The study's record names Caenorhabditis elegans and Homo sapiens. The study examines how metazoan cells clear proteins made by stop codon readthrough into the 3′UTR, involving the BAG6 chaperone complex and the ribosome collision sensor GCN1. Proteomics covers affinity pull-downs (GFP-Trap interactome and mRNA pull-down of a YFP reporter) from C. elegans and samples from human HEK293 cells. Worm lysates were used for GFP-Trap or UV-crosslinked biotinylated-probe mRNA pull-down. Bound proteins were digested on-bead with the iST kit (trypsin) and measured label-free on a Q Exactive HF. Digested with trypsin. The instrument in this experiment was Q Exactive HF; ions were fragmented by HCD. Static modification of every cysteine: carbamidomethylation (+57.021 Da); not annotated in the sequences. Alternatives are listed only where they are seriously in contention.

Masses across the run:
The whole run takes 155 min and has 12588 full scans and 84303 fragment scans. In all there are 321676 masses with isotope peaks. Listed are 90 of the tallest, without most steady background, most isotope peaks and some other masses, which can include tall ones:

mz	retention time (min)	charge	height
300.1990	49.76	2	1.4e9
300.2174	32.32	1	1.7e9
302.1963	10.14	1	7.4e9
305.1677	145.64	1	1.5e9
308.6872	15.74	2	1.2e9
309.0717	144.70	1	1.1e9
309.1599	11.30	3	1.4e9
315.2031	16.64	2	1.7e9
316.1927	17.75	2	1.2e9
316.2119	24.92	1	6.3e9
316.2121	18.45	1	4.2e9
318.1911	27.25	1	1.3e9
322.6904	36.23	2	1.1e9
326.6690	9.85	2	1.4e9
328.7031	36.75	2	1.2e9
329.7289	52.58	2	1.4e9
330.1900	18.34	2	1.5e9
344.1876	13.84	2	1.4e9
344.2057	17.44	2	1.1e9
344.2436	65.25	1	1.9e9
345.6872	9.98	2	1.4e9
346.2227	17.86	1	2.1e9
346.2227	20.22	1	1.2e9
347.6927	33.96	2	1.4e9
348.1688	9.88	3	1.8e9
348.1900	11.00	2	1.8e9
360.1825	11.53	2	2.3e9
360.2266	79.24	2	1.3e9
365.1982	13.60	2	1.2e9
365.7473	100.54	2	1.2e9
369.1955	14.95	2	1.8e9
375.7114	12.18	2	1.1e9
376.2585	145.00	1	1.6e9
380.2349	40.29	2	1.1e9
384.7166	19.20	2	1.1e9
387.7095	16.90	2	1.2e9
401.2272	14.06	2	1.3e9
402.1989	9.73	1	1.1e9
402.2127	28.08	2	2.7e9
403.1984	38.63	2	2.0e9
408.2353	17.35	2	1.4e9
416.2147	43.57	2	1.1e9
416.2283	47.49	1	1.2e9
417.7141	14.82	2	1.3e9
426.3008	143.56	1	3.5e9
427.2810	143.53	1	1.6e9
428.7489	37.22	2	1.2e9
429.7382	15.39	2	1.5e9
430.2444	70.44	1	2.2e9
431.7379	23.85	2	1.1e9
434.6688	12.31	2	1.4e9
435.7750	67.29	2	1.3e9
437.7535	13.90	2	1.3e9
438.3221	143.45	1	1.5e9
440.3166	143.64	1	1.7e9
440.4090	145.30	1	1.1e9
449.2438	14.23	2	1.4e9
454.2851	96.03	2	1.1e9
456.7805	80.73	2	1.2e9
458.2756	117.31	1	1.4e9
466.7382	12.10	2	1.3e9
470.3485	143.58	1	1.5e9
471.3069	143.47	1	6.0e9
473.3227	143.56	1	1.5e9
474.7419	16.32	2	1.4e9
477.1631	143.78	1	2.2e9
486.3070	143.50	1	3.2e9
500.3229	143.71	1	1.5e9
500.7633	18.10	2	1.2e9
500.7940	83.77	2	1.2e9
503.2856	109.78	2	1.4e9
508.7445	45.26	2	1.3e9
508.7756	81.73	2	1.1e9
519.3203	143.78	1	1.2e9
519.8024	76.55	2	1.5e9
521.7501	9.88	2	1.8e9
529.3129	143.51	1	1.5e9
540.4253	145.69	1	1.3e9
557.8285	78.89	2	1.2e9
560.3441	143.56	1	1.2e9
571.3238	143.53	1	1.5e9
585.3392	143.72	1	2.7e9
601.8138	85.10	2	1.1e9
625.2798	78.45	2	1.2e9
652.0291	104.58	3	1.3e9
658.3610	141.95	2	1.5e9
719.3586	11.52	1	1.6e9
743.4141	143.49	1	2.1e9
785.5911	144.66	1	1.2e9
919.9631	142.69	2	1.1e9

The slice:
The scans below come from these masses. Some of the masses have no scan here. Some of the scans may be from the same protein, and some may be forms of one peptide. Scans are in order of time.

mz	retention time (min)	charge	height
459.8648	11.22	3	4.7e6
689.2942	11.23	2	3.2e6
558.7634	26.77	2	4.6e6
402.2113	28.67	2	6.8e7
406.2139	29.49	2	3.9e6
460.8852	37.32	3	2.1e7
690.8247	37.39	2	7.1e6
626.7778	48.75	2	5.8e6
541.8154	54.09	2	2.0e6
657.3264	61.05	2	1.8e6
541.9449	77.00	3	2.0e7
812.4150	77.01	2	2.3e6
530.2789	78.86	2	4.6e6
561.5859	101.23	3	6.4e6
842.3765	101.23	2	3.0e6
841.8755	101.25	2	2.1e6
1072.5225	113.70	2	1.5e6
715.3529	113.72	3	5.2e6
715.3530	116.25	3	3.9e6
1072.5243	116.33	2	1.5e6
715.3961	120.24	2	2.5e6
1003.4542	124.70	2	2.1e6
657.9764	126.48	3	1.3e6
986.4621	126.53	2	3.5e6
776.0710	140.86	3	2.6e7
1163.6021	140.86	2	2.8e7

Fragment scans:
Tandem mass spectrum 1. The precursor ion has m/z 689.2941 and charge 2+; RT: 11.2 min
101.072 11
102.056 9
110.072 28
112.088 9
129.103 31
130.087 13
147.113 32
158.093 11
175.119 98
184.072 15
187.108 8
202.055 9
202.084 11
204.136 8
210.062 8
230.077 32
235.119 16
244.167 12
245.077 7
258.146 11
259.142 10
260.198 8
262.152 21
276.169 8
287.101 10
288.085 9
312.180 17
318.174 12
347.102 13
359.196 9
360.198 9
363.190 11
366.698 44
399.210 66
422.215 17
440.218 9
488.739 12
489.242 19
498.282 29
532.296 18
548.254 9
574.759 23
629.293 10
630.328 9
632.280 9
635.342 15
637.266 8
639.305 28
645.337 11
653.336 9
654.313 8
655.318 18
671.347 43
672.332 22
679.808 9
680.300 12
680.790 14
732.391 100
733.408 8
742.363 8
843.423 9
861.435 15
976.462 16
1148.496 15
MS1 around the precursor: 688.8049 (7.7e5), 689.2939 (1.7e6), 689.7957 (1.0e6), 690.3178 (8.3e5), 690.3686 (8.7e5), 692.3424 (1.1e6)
Likeliest peptide: NDGDDEPHVSHR - 99%
Labelled peaks:
| m/z | ion |
|---|---|
| 102.06 | E immonium |
| 110.07 | H immonium |
| 112.09 | R-17 immonium |
| 158.09 | y1-17 |
| 175.12 | y1 |
| 187.11 | int. VS |
| 202.08 | a2 |
| 230.08 | b2 |
| 235.12 | int. PH |
| 245.08 | int. DE |
| 287.10 | b3 |
| 288.09 | int. DGD |
| 312.18 | y2 |
| 366.70 | y6^2 |
| 399.21 | y3 |
| 422.22 | y7-18^2 |
| 488.74 | y8^2 |
| 498.28 | y4 |
| 574.76 | y10^2 |
| 632.28 | y11^2 |
| 635.34 | y5 |
| 680.30 | p-18^2 |
| 680.79 | p-17^2 |
| 732.39 | y6 |
| 843.42 | y7-18 |
| 861.44 | y7 |
| 976.46 | y8 |
| 1148.50 | y10 |

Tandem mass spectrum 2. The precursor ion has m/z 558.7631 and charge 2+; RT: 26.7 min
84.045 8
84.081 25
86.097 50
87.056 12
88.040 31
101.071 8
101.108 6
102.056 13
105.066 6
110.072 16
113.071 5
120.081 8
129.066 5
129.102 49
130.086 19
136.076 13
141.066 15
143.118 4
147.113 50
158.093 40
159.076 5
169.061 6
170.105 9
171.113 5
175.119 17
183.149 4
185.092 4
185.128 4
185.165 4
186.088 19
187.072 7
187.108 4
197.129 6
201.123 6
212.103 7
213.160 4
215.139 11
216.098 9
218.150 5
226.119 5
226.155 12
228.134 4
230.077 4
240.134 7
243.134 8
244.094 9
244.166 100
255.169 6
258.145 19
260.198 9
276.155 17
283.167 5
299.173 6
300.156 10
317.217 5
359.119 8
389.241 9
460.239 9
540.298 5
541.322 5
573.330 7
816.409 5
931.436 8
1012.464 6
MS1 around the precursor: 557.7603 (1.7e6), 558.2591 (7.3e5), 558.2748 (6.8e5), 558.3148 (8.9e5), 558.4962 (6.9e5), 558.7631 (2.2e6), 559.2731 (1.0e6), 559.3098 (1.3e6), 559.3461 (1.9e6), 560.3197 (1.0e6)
Likeliest peptide: NADNEITDPK - 99%
Labelled peaks:
| m/z | ion |
|---|---|
| 84.05 | E-18 immonium |
| 84.08 | K-17 immonium |
| 86.10 | L/I immonium |
| 87.06 | a1 |
| 88.04 | D immonium |
| 101.11 | K immonium |
| 102.06 | E immonium |
| 129.10 | y1-18 |
| 130.09 | y1-17 |
| 147.11 | y1 |
| 158.09 | a2 |
| 159.08 | int. AD-28 |
| 169.06 | b2-17 |
| 186.09 | b2 |
| 187.07 | int. AD |
| 197.13 | int. IT-18 |
| 215.14 | int. IT |
| 216.10 | int. NE-28 |
| 226.16 | y2-18 |
| 230.08 | int. DN |
| 243.13 | int. EI |
| 244.09 | int. NE |
| 244.17 | y2 |
| 359.12 | int. DNE |
| 460.24 | y4 |
| 573.33 | y5 |
| 816.41 | y7 |
| 931.44 | y8 |

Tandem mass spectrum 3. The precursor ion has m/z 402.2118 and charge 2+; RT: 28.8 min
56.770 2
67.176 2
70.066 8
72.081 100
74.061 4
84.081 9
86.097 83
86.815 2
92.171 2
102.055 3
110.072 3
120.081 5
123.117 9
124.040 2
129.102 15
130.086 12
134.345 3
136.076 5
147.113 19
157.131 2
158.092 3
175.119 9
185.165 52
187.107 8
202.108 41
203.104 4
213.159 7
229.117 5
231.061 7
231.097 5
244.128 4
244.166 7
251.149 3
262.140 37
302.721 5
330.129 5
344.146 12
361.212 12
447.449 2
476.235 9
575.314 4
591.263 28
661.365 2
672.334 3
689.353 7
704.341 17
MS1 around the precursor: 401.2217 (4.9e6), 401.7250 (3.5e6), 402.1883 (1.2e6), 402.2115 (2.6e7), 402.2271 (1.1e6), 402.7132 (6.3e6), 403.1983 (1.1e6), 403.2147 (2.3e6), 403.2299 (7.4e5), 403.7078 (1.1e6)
Likeliest peptide: VLDDVDK - 99%
Labelled peaks:
| m/z | ion |
|---|---|
| 72.08 | V immonium |
| 84.08 | K-17 immonium |
| 86.10 | L/I immonium |
| 129.10 | y1-18 |
| 130.09 | y1-17 |
| 147.11 | y1 |
| 185.17 | a2 |
| 213.16 | b2 |
| 229.12 | int. LD |
| 231.06 | int. DD |
| 244.13 | y2-18 |
| 262.14 | y2 |
| 330.13 | int. DDV |
| 344.15 | int. LDD |
| 361.21 | y3 |
| 476.24 | y4 |
| 591.26 | y5 |
| 704.34 | y6 |

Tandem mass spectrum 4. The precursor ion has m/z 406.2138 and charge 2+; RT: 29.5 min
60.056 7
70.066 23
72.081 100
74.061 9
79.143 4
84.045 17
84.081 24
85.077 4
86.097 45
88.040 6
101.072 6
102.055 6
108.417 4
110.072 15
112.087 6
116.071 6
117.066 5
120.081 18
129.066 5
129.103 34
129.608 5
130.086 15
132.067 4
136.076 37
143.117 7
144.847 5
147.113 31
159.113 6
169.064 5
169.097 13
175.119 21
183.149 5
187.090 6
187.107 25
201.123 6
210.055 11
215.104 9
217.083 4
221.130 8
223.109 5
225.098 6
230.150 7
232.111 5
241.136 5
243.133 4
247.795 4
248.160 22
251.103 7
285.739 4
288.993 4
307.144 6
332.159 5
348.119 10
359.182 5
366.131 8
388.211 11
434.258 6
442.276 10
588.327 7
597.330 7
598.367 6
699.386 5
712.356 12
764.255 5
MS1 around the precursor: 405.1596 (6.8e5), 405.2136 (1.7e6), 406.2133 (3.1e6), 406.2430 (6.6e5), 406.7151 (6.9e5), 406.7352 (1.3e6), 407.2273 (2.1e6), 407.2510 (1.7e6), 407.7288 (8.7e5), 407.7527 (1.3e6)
Likeliest peptide: VDYSVTK - 98%
Labelled peaks:
| m/z | ion |
|---|---|
| 72.08 | V immonium |
| 74.06 | T immonium |
| 84.08 | K-17 immonium |
| 88.04 | D immonium |
| 129.10 | y1-18 |
| 130.09 | y1-17 |
| 136.08 | Y immonium |
| 147.11 | y1 |
| 187.11 | a2 |
| 215.10 | b2 |
| 230.15 | y2-18 |
| 248.16 | y2 |
| 348.12 | int. DYS-18 |
| 366.13 | int. DYS |
| 434.26 | y4 |
| 597.33 | y5 |
| 712.36 | y6 |

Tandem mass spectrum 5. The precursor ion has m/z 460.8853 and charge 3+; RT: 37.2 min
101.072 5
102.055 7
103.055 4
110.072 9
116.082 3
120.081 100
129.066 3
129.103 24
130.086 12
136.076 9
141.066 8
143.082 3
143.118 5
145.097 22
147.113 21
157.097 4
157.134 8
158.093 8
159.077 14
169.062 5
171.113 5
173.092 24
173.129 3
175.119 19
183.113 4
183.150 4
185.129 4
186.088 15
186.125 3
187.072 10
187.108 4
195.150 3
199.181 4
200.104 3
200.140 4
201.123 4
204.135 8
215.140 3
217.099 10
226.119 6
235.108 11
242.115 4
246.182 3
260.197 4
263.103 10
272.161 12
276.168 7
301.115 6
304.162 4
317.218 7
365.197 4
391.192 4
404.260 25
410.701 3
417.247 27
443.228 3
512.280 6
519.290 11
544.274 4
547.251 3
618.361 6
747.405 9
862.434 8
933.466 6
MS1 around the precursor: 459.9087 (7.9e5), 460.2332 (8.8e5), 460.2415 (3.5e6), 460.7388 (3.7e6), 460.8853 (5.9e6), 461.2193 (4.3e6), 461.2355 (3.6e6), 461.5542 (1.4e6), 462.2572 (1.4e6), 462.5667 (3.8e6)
Likeliest peptide: FDANADEVDTRK - 99%
Labelled peaks:
| m/z | ion |
|---|---|
| 102.06 | E immonium |
| 120.08 | F immonium |
| 129.10 | y1-18 |
| 130.09 | y1-17 |
| 147.11 | y1 |
| 235.11 | a2 |
| 263.10 | b2 |
| 301.12 | int. DAN |
| 365.20 | y6-18^2 |
| 404.26 | y3 |
| 519.29 | y4 |
| 618.36 | y5 |
| 747.41 | y6 |
| 862.43 | y7 |
| 933.47 | y8 |

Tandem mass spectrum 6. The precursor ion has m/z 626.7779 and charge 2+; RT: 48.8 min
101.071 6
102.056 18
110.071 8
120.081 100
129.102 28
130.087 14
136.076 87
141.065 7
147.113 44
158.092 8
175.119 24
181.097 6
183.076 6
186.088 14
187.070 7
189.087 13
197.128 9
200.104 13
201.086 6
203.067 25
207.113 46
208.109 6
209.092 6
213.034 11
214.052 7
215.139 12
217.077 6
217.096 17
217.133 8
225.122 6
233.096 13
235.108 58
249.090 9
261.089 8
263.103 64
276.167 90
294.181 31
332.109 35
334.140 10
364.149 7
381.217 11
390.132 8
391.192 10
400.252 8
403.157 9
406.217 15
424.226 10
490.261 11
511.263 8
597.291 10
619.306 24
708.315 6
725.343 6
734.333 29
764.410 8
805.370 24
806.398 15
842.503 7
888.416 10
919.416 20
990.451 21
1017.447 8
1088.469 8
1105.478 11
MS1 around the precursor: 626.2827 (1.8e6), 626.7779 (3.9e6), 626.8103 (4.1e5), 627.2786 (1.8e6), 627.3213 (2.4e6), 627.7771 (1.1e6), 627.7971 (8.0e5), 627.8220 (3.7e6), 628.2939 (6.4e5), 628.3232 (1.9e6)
Against scan 5, the neutral mass is about 128.09 Da lighter. Recurring here: that scan's b2. Moved by the same mass: that scan's y3 to 276.17 (y2 here), y4 to 391.19 (y3 here), y5 to 490.26 (y4 here), y6 to 619.31 (y5 here), y7 to 734.33 (y6 here).
Likeliest peptide: FDANADEVDTR - 99%
Labelled peaks:
| m/z | ion |
|---|---|
| 102.06 | E immonium |
| 120.08 | F immonium |
| 158.09 | y1-17 |
| 175.12 | y1 |
| 186.09 | int. AN |
| 187.07 | int. DA |
| 235.11 | a2 |
| 263.10 | b2 |
| 276.17 | y2 |
| 334.14 | b3 |
| 391.19 | y3 |
| 490.26 | y4 |
| 619.31 | y5 |
| 734.33 | y6 |
| 805.37 | y7 |
| 919.42 | y8 |
| 990.45 | y9 |
| 1105.48 | y10 |

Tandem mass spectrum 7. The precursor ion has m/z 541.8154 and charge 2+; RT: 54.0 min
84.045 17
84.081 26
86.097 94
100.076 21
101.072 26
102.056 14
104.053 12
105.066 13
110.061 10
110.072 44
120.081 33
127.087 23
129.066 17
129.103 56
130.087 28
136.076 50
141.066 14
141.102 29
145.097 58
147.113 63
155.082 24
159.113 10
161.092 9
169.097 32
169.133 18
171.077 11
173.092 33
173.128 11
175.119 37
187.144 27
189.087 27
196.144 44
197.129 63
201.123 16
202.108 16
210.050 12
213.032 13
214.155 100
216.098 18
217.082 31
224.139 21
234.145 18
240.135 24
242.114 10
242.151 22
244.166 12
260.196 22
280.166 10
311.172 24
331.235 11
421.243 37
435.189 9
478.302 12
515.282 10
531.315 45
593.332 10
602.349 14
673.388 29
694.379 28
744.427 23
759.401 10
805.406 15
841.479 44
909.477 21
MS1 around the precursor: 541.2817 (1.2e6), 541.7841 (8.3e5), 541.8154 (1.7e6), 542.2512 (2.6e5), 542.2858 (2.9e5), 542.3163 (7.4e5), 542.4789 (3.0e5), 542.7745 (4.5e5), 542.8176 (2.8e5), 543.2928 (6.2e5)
Likeliest peptide: QLPAAAPTVSK - 99%
Labelled peaks:
| m/z | ion |
|---|---|
| 84.05 | Q-17 immonium |
| 84.08 | K-17 immonium |
| 86.10 | L/I immonium |
| 101.07 | a1 |
| 129.10 | y1-18 |
| 130.09 | y1-17 |
| 147.11 | y1 |
| 214.16 | a2 |
| 224.14 | b2-18 |
| 234.15 | y2 |
| 240.14 | int. PAA |
| 242.15 | b2 |
| 311.17 | int. PAAA |
| 421.24 | y9^2 |
| 531.32 | y5 |
| 602.35 | y6 |
| 673.39 | y7 |
| 744.43 | y8 |
| 841.48 | y9 |

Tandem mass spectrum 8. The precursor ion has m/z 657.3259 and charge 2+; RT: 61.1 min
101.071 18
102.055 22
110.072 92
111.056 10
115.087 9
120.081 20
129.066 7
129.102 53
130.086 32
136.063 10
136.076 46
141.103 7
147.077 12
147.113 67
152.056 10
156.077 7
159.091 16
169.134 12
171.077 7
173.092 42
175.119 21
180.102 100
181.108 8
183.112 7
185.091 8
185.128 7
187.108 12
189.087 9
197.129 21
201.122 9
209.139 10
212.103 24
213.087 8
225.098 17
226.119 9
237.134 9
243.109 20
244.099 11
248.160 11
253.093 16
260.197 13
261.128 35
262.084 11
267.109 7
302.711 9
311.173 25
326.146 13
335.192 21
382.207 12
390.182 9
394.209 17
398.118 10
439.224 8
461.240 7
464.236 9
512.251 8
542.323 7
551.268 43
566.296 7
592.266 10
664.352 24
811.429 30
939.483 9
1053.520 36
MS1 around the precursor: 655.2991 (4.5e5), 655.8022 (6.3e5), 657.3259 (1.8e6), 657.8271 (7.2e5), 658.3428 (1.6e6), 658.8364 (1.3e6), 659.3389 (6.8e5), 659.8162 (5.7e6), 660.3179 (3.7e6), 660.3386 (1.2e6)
Likeliest peptide: IM[Oxidation]NQFISESTK - 99%
Labelled peaks:
| m/z | ion |
|---|---|
| 101.07 | Q immonium |
| 102.06 | E immonium |
| 120.08 | F immonium |
| 129.10 | y1-18 |
| 130.09 | y1-17 |
| 147.11 | y1 |
| 197.13 | b2-64 |
| 248.16 | y2 |
| 261.13 | b2 |
| 311.17 | b3-64 |
| 335.19 | y3 |
| 461.24 | y8-18^2 |
| 464.24 | y4 |
| 551.27 | y5 |
| 592.27 | y10-17^2 |
| 664.35 | y6 |
| 811.43 | y7 |
| 939.48 | y8 |
| 1053.52 | y9 |

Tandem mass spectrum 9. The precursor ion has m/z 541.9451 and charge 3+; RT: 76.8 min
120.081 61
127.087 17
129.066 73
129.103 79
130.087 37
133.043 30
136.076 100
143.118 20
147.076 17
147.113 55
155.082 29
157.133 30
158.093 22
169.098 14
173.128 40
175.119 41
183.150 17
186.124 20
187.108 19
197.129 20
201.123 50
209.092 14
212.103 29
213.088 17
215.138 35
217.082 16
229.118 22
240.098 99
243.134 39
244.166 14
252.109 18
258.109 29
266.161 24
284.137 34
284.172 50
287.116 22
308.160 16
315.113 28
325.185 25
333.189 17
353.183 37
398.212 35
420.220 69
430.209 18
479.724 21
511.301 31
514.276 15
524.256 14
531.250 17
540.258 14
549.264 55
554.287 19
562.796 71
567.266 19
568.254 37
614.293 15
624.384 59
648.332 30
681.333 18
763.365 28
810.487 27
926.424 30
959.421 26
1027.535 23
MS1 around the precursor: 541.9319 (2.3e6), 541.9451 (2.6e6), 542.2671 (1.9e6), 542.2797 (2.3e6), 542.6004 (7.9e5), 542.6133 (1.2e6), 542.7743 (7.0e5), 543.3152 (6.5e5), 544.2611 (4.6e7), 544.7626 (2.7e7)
Likeliest peptide: EQLEPGCSVLLNHK - 99%
Labelled peaks:
| m/z | ion |
|---|---|
| 129.10 | y1-18 |
| 130.09 | y1-17 |
| 133.04 | C(cam) immonium |
| 147.11 | y1 |
| 240.10 | b2-18 |
| 258.11 | b2 |
| 266.16 | y2-18 |
| 284.17 | y2 |
| 315.11 | int. PGC |
| 353.18 | b3-18 |
| 398.21 | y3 |
| 511.30 | y4 |
| 514.28 | y9^2 |
| 554.29 | y10-17^2 |
| 562.80 | y10^2 |
| 614.29 | int. PGCSVL |
| 624.38 | y5 |
| 810.49 | y7 |
| 1027.54 | y9 |
Another precursor seems to contribute: QGYVHLYDVESGTR [z=3] - y1 175.12, y3 333.19, y4 420.22, y5 549.26, y6 648.33, y8 926.42

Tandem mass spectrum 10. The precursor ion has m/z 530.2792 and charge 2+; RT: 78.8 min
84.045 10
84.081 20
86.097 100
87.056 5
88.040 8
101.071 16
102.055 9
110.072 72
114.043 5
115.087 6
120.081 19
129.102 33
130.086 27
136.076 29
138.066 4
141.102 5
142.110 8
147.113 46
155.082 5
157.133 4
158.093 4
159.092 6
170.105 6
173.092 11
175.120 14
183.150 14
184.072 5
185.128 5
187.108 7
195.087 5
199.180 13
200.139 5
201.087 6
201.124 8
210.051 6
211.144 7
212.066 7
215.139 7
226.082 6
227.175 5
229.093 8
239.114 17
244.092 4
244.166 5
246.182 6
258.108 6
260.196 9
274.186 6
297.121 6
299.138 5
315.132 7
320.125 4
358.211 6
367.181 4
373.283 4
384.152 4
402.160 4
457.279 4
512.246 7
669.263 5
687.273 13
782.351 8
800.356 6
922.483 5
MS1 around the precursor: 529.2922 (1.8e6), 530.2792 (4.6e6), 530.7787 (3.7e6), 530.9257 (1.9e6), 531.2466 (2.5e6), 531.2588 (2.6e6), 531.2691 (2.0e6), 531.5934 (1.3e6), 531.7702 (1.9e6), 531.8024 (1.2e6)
Likeliest peptide: HTEFGDLLK - 99%
Labelled peaks:
| m/z | ion |
|---|---|
| 84.05 | E-18 immonium |
| 84.08 | K-17 immonium |
| 86.10 | L/I immonium |
| 88.04 | D immonium |
| 102.06 | E immonium |
| 110.07 | H immonium |
| 120.08 | F immonium |
| 129.10 | y1-18 |
| 130.09 | y1-17 |
| 147.11 | y1 |
| 199.18 | int. LL-28 |
| 227.18 | int. LL |
| 239.11 | b2 |
| 260.20 | y2 |
| 320.13 | int. FGD |
| 373.28 | y3 |
| 669.26 | b6-18 |
| 687.27 | b6 |
| 782.35 | b7-18 |
| 800.36 | b7 |
| 922.48 | y8 |

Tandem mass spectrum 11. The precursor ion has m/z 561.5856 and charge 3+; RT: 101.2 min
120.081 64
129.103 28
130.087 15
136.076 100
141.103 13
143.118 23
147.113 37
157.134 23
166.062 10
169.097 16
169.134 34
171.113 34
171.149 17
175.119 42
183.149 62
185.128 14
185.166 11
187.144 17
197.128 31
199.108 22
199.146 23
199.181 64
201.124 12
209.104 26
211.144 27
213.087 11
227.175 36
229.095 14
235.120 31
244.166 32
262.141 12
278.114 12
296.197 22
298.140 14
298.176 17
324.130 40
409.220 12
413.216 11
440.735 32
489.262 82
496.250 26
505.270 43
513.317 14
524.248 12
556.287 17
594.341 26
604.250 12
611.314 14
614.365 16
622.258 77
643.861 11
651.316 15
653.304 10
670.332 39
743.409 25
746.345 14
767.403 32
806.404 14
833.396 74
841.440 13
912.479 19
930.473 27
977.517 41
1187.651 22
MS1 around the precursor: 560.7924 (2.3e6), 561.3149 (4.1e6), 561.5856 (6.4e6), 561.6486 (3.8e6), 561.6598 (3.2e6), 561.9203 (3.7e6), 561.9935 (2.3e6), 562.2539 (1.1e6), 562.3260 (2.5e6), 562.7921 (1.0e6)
Likeliest peptide: AHDPSNPMYNFSFR - 99%
Labelled peaks:
| m/z | ion |
|---|---|
| 120.08 | F immonium |
| 136.08 | Y immonium |
| 175.12 | y1 |
| 209.10 | b2 |
| 324.13 | b3 |
| 409.22 | y3 |
| 556.29 | y4 |
| 604.25 | b6-18 |
| 622.26 | b6 |
| 653.30 | y5-17 |
| 670.33 | y5 |
| 833.40 | y6 |

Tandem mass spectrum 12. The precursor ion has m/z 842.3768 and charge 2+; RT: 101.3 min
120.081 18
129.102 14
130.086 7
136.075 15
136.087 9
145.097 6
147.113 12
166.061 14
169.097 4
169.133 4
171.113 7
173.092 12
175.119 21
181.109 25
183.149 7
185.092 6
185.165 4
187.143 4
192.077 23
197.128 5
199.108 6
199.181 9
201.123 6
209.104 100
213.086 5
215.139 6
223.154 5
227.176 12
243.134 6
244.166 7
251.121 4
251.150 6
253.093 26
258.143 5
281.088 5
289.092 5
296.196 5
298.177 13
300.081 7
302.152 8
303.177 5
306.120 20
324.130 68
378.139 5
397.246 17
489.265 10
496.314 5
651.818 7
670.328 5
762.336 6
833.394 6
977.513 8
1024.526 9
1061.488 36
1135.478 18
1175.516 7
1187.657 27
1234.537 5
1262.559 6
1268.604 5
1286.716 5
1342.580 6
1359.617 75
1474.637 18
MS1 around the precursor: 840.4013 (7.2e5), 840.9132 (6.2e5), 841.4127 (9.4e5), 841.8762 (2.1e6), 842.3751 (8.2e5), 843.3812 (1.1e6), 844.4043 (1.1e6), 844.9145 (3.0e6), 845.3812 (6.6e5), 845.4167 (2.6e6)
Likeliest peptide: AHDPSNPMYNFSFR selected as M+1 - 99%
Labelled peaks:
| m/z | ion |
|---|---|
| 120.08 | F immonium |
| 136.08 | Y immonium |
| 175.12 | y1 |
| 181.11 | a2 |
| 185.09 | int. PS |
| 209.10 | b2 |
| 213.09 | int. DP |
| 253.09 | int. HD |
| 306.12 | b3-18 |
| 324.13 | b3 |
| 670.33 | y5 |
| 833.39 | y6 |
| 1061.49 | y8 |
| 1175.52 | y9 |
| 1262.56 | y10 |
| 1342.58 | y11-17 |
| 1359.62 | y11 |
| 1474.64 | y12 |

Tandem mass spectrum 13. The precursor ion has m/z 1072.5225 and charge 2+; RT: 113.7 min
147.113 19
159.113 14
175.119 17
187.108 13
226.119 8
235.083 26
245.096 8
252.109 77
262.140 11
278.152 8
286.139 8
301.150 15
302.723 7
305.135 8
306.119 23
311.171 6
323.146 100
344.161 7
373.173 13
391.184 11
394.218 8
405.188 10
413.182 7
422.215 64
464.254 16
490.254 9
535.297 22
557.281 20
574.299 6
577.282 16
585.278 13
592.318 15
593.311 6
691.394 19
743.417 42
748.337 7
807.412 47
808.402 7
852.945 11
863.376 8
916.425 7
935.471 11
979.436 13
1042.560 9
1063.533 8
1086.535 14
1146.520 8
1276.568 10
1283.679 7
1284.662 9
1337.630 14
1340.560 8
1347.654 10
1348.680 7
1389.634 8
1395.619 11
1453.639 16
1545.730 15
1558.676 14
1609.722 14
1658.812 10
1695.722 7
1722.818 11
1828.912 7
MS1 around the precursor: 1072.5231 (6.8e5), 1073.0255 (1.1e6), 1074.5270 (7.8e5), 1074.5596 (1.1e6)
Likeliest peptide: NHAVIGVLSDDTDPM[Oxidation]VSVMK - 99%
Labelled peaks:
| m/z | ion |
|---|---|
| 147.11 | y1 |
| 159.11 | int. VS-28 |
| 187.11 | int. VS |
| 235.08 | b2-17 |
| 245.10 | int. PM[Oxidation] |
| 252.11 | b2 |
| 278.15 | y2 |
| 305.14 | b3-18 |
| 306.12 | b3-17 |
| 323.15 | b3 |
| 344.16 | int. PM[Oxidation]V |
| 394.22 | a4 |
| 405.19 | b4-17 |
| 422.22 | b4 |
| 464.25 | y4 |
| 535.30 | b5 |
| 574.30 | b6-18 |
| 592.32 | b6 |
| 691.39 | b7 |
| 807.41 | y7 |
| 1063.53 | p-18^2 |
| 1276.57 | y12-64 |
| 1337.63 | b13 |
| 1340.56 | y12 |
| 1453.64 | y13 |
| 1609.72 | y15 |
| 1722.82 | y16 |

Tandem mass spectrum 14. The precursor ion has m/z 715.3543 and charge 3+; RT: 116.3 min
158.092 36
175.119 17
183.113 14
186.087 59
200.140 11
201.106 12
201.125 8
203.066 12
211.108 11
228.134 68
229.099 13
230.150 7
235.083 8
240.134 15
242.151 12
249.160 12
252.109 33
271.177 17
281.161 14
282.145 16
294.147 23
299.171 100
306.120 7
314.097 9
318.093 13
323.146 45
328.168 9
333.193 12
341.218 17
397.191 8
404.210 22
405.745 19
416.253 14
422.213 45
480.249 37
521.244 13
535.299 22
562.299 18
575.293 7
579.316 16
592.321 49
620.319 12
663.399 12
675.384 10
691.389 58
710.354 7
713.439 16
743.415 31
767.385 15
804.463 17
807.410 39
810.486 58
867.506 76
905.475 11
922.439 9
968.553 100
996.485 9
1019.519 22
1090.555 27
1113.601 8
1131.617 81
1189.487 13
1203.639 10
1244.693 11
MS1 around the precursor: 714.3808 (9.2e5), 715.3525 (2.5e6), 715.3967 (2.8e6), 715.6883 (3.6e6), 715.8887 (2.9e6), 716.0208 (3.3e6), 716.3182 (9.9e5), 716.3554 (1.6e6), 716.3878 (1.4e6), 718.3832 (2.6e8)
Same neutral mass as scan 13, in a different charge state, but 3 min later. A modification may sit on another residue here, which would move the fragments between the two sites. Recurring here: scan 13's b2, b3, b4, b5, b6, b7 and y7.
Likeliest peptide: NHAVIGVLSDDTDPMVSVM[Oxidation]K - 99%
Labelled peaks:
| m/z | ion |
|---|---|
| 230.15 | y2-64 |
| 235.08 | b2-17 |
| 252.11 | b2 |
| 294.15 | y2 |
| 306.12 | b3-17 |
| 318.09 | int. SDD |
| 323.15 | b3 |
| 328.17 | int. PMV |
| 404.21 | y7^2 |
| 416.25 | y4-64 |
| 422.21 | b4 |
| 480.25 | y4 |
| 535.30 | b5 |
| 575.29 | b6-17 |
| 579.32 | y5 |
| 592.32 | b6 |
| 691.39 | b7 |
| 710.35 | y6 |
| 743.42 | y7-64 |
| 807.41 | y7 |
| 922.44 | y8 |
Another precursor seems to contribute: LNLANTEITQWK [z=2] - b2 228.13, y2 333.19, b3 341.22, y4 562.30, y5 675.38, y7 905.48, y8 1019.52, y9 1090.56, y10 1203.64

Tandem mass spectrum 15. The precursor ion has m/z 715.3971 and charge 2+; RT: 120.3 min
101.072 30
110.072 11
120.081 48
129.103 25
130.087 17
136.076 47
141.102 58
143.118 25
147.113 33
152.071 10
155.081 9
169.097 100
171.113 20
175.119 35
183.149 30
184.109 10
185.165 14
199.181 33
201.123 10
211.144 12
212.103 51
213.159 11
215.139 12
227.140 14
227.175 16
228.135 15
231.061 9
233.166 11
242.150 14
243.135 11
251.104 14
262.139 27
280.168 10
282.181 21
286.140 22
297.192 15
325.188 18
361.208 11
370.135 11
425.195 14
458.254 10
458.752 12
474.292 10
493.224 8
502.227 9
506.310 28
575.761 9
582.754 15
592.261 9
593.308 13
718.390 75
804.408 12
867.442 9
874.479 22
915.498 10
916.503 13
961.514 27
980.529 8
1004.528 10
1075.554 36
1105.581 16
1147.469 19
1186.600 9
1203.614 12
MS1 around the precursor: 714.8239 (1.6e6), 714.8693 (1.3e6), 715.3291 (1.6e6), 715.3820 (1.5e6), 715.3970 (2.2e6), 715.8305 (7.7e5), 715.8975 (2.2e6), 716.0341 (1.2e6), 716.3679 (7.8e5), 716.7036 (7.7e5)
Likeliest peptide: ILQNSGVPDALFR - 99%
Labelled peaks:
| m/z | ion |
|---|---|
| 101.07 | Q immonium |
| 120.08 | F immonium |
| 175.12 | y1 |
| 199.18 | a2 |
| 227.18 | b2 |
| 506.31 | y4 |
| 593.31 | y11-18^2 |
| 718.39 | y6 |
| 874.48 | y8 |
| 961.51 | y9 |
| 1075.55 | y10 |
| 1203.61 | y11 |

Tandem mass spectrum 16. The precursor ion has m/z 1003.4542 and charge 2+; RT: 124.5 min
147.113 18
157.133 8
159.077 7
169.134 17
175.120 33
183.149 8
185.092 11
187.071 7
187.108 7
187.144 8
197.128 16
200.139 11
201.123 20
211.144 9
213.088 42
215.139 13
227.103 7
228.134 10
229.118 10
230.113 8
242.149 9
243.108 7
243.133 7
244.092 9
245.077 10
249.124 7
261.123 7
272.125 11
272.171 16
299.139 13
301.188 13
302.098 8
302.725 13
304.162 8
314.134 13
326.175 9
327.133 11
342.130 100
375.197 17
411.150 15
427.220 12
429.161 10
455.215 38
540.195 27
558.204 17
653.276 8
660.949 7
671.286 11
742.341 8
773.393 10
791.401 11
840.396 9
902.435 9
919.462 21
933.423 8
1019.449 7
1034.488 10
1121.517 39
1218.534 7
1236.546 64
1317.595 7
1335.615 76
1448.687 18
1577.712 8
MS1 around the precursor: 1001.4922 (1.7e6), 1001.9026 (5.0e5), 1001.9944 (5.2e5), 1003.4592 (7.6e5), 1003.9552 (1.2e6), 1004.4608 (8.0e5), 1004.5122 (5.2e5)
Likeliest peptide: ESPDEIVDSDQW[Oxidation]TLAER - 70% or something unlisted - 30%
Labelled peaks:
| m/z | ion |
|---|---|
| 175.12 | y1 |
| 185.09 | int. SP |
| 187.14 | int. TL-28 |
| 197.13 | int. TL-18 |
| 213.09 | int. PD |
| 215.14 | int. TL |
| 243.13 | int. EI |
| 244.09 | int. DQ |
| 245.08 | int. DE |
| 304.16 | y2 |
| 314.13 | b3 |
| 342.13 | int. PDE |
| 375.20 | y3 |
| 411.15 | b4-18 |
| 429.16 | b4 |
| 455.22 | int. PDEI |
| 540.20 | b5-18 |
| 558.20 | b5 |
| 653.28 | b6-18 |
| 671.29 | b6 |
| 773.39 | y6-18 |
| 791.40 | y6 |
| 902.44 | y7-17 |
| 919.46 | y7 |
| 1034.49 | y8 |
| 1121.52 | y9 |
| 1218.53 | y10-18 |
| 1236.55 | y10 |
| 1317.60 | y11-18 |
| 1335.62 | y11 |
| 1448.69 | y12 |

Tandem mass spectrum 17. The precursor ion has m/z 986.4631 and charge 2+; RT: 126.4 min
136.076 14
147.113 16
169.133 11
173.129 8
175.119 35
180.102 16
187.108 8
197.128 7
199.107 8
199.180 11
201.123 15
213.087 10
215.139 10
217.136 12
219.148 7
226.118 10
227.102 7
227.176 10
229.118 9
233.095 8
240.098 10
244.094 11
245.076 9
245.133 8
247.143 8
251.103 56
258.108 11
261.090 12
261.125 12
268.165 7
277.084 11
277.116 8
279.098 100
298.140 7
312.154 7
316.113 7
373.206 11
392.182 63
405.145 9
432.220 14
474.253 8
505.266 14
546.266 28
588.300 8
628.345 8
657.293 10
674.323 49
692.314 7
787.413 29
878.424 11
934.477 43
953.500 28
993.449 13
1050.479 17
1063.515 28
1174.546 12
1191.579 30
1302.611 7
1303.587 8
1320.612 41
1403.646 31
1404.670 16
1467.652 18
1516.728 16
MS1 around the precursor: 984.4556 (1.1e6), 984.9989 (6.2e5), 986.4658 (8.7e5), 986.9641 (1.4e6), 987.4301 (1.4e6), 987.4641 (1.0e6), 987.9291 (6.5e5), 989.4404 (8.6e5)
Likeliest peptide: DYLLM[Oxidation]EQEFIQNQER - 99%
Labelled peaks:
| m/z | ion |
|---|---|
| 136.08 | Y immonium |
| 175.12 | y1 |
| 199.18 | int. LL-28 |
| 227.18 | int. LL |
| 240.10 | int. EQ-18 |
| 251.10 | a2 |
| 258.11 | int. EQ |
| 261.09 | b2-18 |
| 261.13 | int. LM[Oxidation] |
| 277.08 | int. M[Oxidation]E |
| 279.10 | b2 |
| 392.18 | b3 |
| 405.15 | int. M[Oxidation]EQ |
| 432.22 | y3 |
| 505.27 | b4 |
| 546.27 | y4 |
| 588.30 | b5-64 |
| 657.29 | y5-17 |
| 674.32 | y5 |
| 787.41 | y6 |
| 934.48 | y7 |
| 1063.52 | y8 |
| 1174.55 | y9-17 |
| 1191.58 | y9 |
| 1302.61 | y10-18 |
| 1303.59 | y10-17 |
| 1320.61 | y10 |
| 1403.65 | y11-64 |
| 1467.65 | y11 |

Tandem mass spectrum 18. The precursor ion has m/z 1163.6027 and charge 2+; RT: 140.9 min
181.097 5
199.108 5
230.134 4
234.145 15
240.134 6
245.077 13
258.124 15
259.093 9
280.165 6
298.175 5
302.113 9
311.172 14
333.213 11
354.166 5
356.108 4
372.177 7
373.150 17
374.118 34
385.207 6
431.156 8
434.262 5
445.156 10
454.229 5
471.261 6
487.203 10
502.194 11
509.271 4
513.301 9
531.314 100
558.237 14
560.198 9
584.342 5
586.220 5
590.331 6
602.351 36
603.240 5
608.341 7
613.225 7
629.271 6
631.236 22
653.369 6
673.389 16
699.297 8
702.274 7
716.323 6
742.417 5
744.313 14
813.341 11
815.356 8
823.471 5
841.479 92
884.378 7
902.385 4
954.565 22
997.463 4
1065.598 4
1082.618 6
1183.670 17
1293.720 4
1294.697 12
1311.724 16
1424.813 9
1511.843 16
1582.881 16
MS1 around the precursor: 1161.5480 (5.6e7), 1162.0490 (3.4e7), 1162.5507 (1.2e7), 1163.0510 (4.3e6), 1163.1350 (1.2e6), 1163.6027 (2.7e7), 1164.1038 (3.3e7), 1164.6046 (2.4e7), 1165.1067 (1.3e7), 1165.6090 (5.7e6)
Relative to scan 7, this peptide measures about 1243.57 Da heavier. The peaks in common include that scan's y2, y5, y6, y7 and y9.
Likeliest peptide: AWDEEIASIQTQLPAAAPTVSK - 99%
Labelled peaks:
| m/z | ion |
|---|---|
| 181.10 | int. PT-18 |
| 199.11 | int. PT |
| 234.15 | y2 |
| 240.13 | int. PAA |
| 245.08 | int. DE |
| 258.12 | b2 |
| 259.09 | int. EE |
| 280.17 | int. PTV-18 |
| 298.18 | int. PTV |
| 302.11 | int. WD |
| 311.17 | int. PAAA |
| 333.21 | y3 |
| 354.17 | int. EEI-18 |
| 356.11 | int. DEE-18 |
| 372.18 | int. EEI |
| 373.15 | b3 |
| 374.12 | int. DEE |
| 385.21 | int. PTVS |
| 431.16 | int. WDE |
| 434.26 | y4 |
| 487.20 | int. DEEI |
| 502.19 | b4 |
| 509.27 | int. PAAAPT |
| 513.30 | y5-18 |
| 531.31 | y5 |
| 560.20 | int. WDEE |
| 584.34 | y6-18 |
| 602.35 | y6 |
| 603.24 | a5 |
| 613.23 | b5-18 |
| 631.24 | b5 |
| 673.39 | y7 |
| 716.32 | a6 |
| 744.31 | b6 |
| 815.36 | b7 |
| 823.47 | y9-18 |
| 841.48 | y9 |
| 884.38 | b8-18 |
| 902.39 | b8 |
| 954.57 | y10 |
| 997.46 | b9-18 |
| 1065.60 | y11-17 |
| 1082.62 | y11 |
| 1183.67 | y12 |
| 1293.72 | y13-18 |
| 1294.70 | y13-17 |
| 1311.72 | y13 |
| 1424.81 | y14 |
| 1511.84 | y15 |
| 1582.88 | y16 |

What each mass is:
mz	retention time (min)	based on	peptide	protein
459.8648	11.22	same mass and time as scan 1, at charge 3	NDGDDEPHVSHR	Aspartyl/asparaginy/proline hydroxylase domain-containing protein (A8WHT8)
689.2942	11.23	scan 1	NDGDDEPHVSHR	Aspartyl/asparaginy/proline hydroxylase domain-containing protein (A8WHT8)
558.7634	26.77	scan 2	NADNEITDPK	Aspartyl/asparaginy/proline hydroxylase domain-containing protein (A8WHT8)
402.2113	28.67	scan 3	VLDDVDK	yop-1
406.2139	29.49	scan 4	VDYSVTK	Aspartyl/asparaginy/proline hydroxylase domain-containing protein (A8WHT8)
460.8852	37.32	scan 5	FDANADEVDTRK	C16A3.5
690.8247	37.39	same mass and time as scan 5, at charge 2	FDANADEVDTRK	C16A3.5
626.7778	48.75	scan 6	FDANADEVDTR	C16A3.5
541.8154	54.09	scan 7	QLPAAAPTVSK	C16A3.5
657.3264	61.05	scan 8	IM[Oxidation]NQFISESTK	srp-1
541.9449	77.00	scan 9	EQLEPGCSVLLNHK	rpt-2
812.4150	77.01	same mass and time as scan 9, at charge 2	EQLEPGCSVLLNHK	rpt-2
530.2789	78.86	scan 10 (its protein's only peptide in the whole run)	HTEFGDLLK	mon-2 (rests on one peptide)
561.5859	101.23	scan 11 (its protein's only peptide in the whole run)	AHDPSNPMYNFSFR	hmr-1 (rests on one peptide)
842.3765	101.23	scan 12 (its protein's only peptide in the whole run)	AHDPSNPMYNFSFR selected as M+1	hmr-1 (rests on one peptide)
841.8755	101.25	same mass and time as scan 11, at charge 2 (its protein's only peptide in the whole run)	AHDPSNPMYNFSFR	hmr-1 (rests on one peptide)
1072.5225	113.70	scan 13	NHAVIGVLSDDTDPM[Oxidation]VSVMK	rpt-2
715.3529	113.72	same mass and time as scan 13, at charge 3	NHAVIGVLSDDTDPM[Oxidation]VSVMK	rpt-2
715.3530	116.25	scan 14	NHAVIGVLSDDTDPMVSVM[Oxidation]K	rpt-2
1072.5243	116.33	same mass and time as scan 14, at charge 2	NHAVIGVLSDDTDPMVSVM[Oxidation]K	rpt-2
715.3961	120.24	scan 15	ILQNSGVPDALFR	Aspartyl/asparaginy/proline hydroxylase domain-containing protein (A8WHT8)
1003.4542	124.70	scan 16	ESPDEIVDSDQW[Oxidation]TLAER (uncertain)	C16A3.5, if the peptide is right
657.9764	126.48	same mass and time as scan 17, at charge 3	DYLLM[Oxidation]EQEFIQNQER	rpt-2
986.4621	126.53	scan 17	DYLLM[Oxidation]EQEFIQNQER	rpt-2
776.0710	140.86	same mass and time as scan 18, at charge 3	AWDEEIASIQTQLPAAAPTVSK	C16A3.5
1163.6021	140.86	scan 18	AWDEEIASIQTQLPAAAPTVSK	C16A3.5

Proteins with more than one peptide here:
- Scans 1, 2, 4 and 15: 4 peptides of Aspartyl/asparaginy/proline hydroxylase domain-containing protein (CELE_K09A9.6, A8WHT8). These scans cover residues 82-88, 372-383, 566-578 and 676-685 of its 920 residues.
- Scans 5, 6, 7 and 18: 4 peptides of NADH dehydrogenase [ubiquinone] 1 beta subcomplex subunit 9 (C16A3.5, Q18036). These scans cover residues 51-62 and 142-163 of its 163 residues. Scan 16 may belong here too.
- Scans 9, 13, 14 and 17: 3 peptides of Probable 26S proteasome regulatory subunit 4 (rpt-2, O16368). These scans cover residues 73-87 and 145-178 of its 443 residues.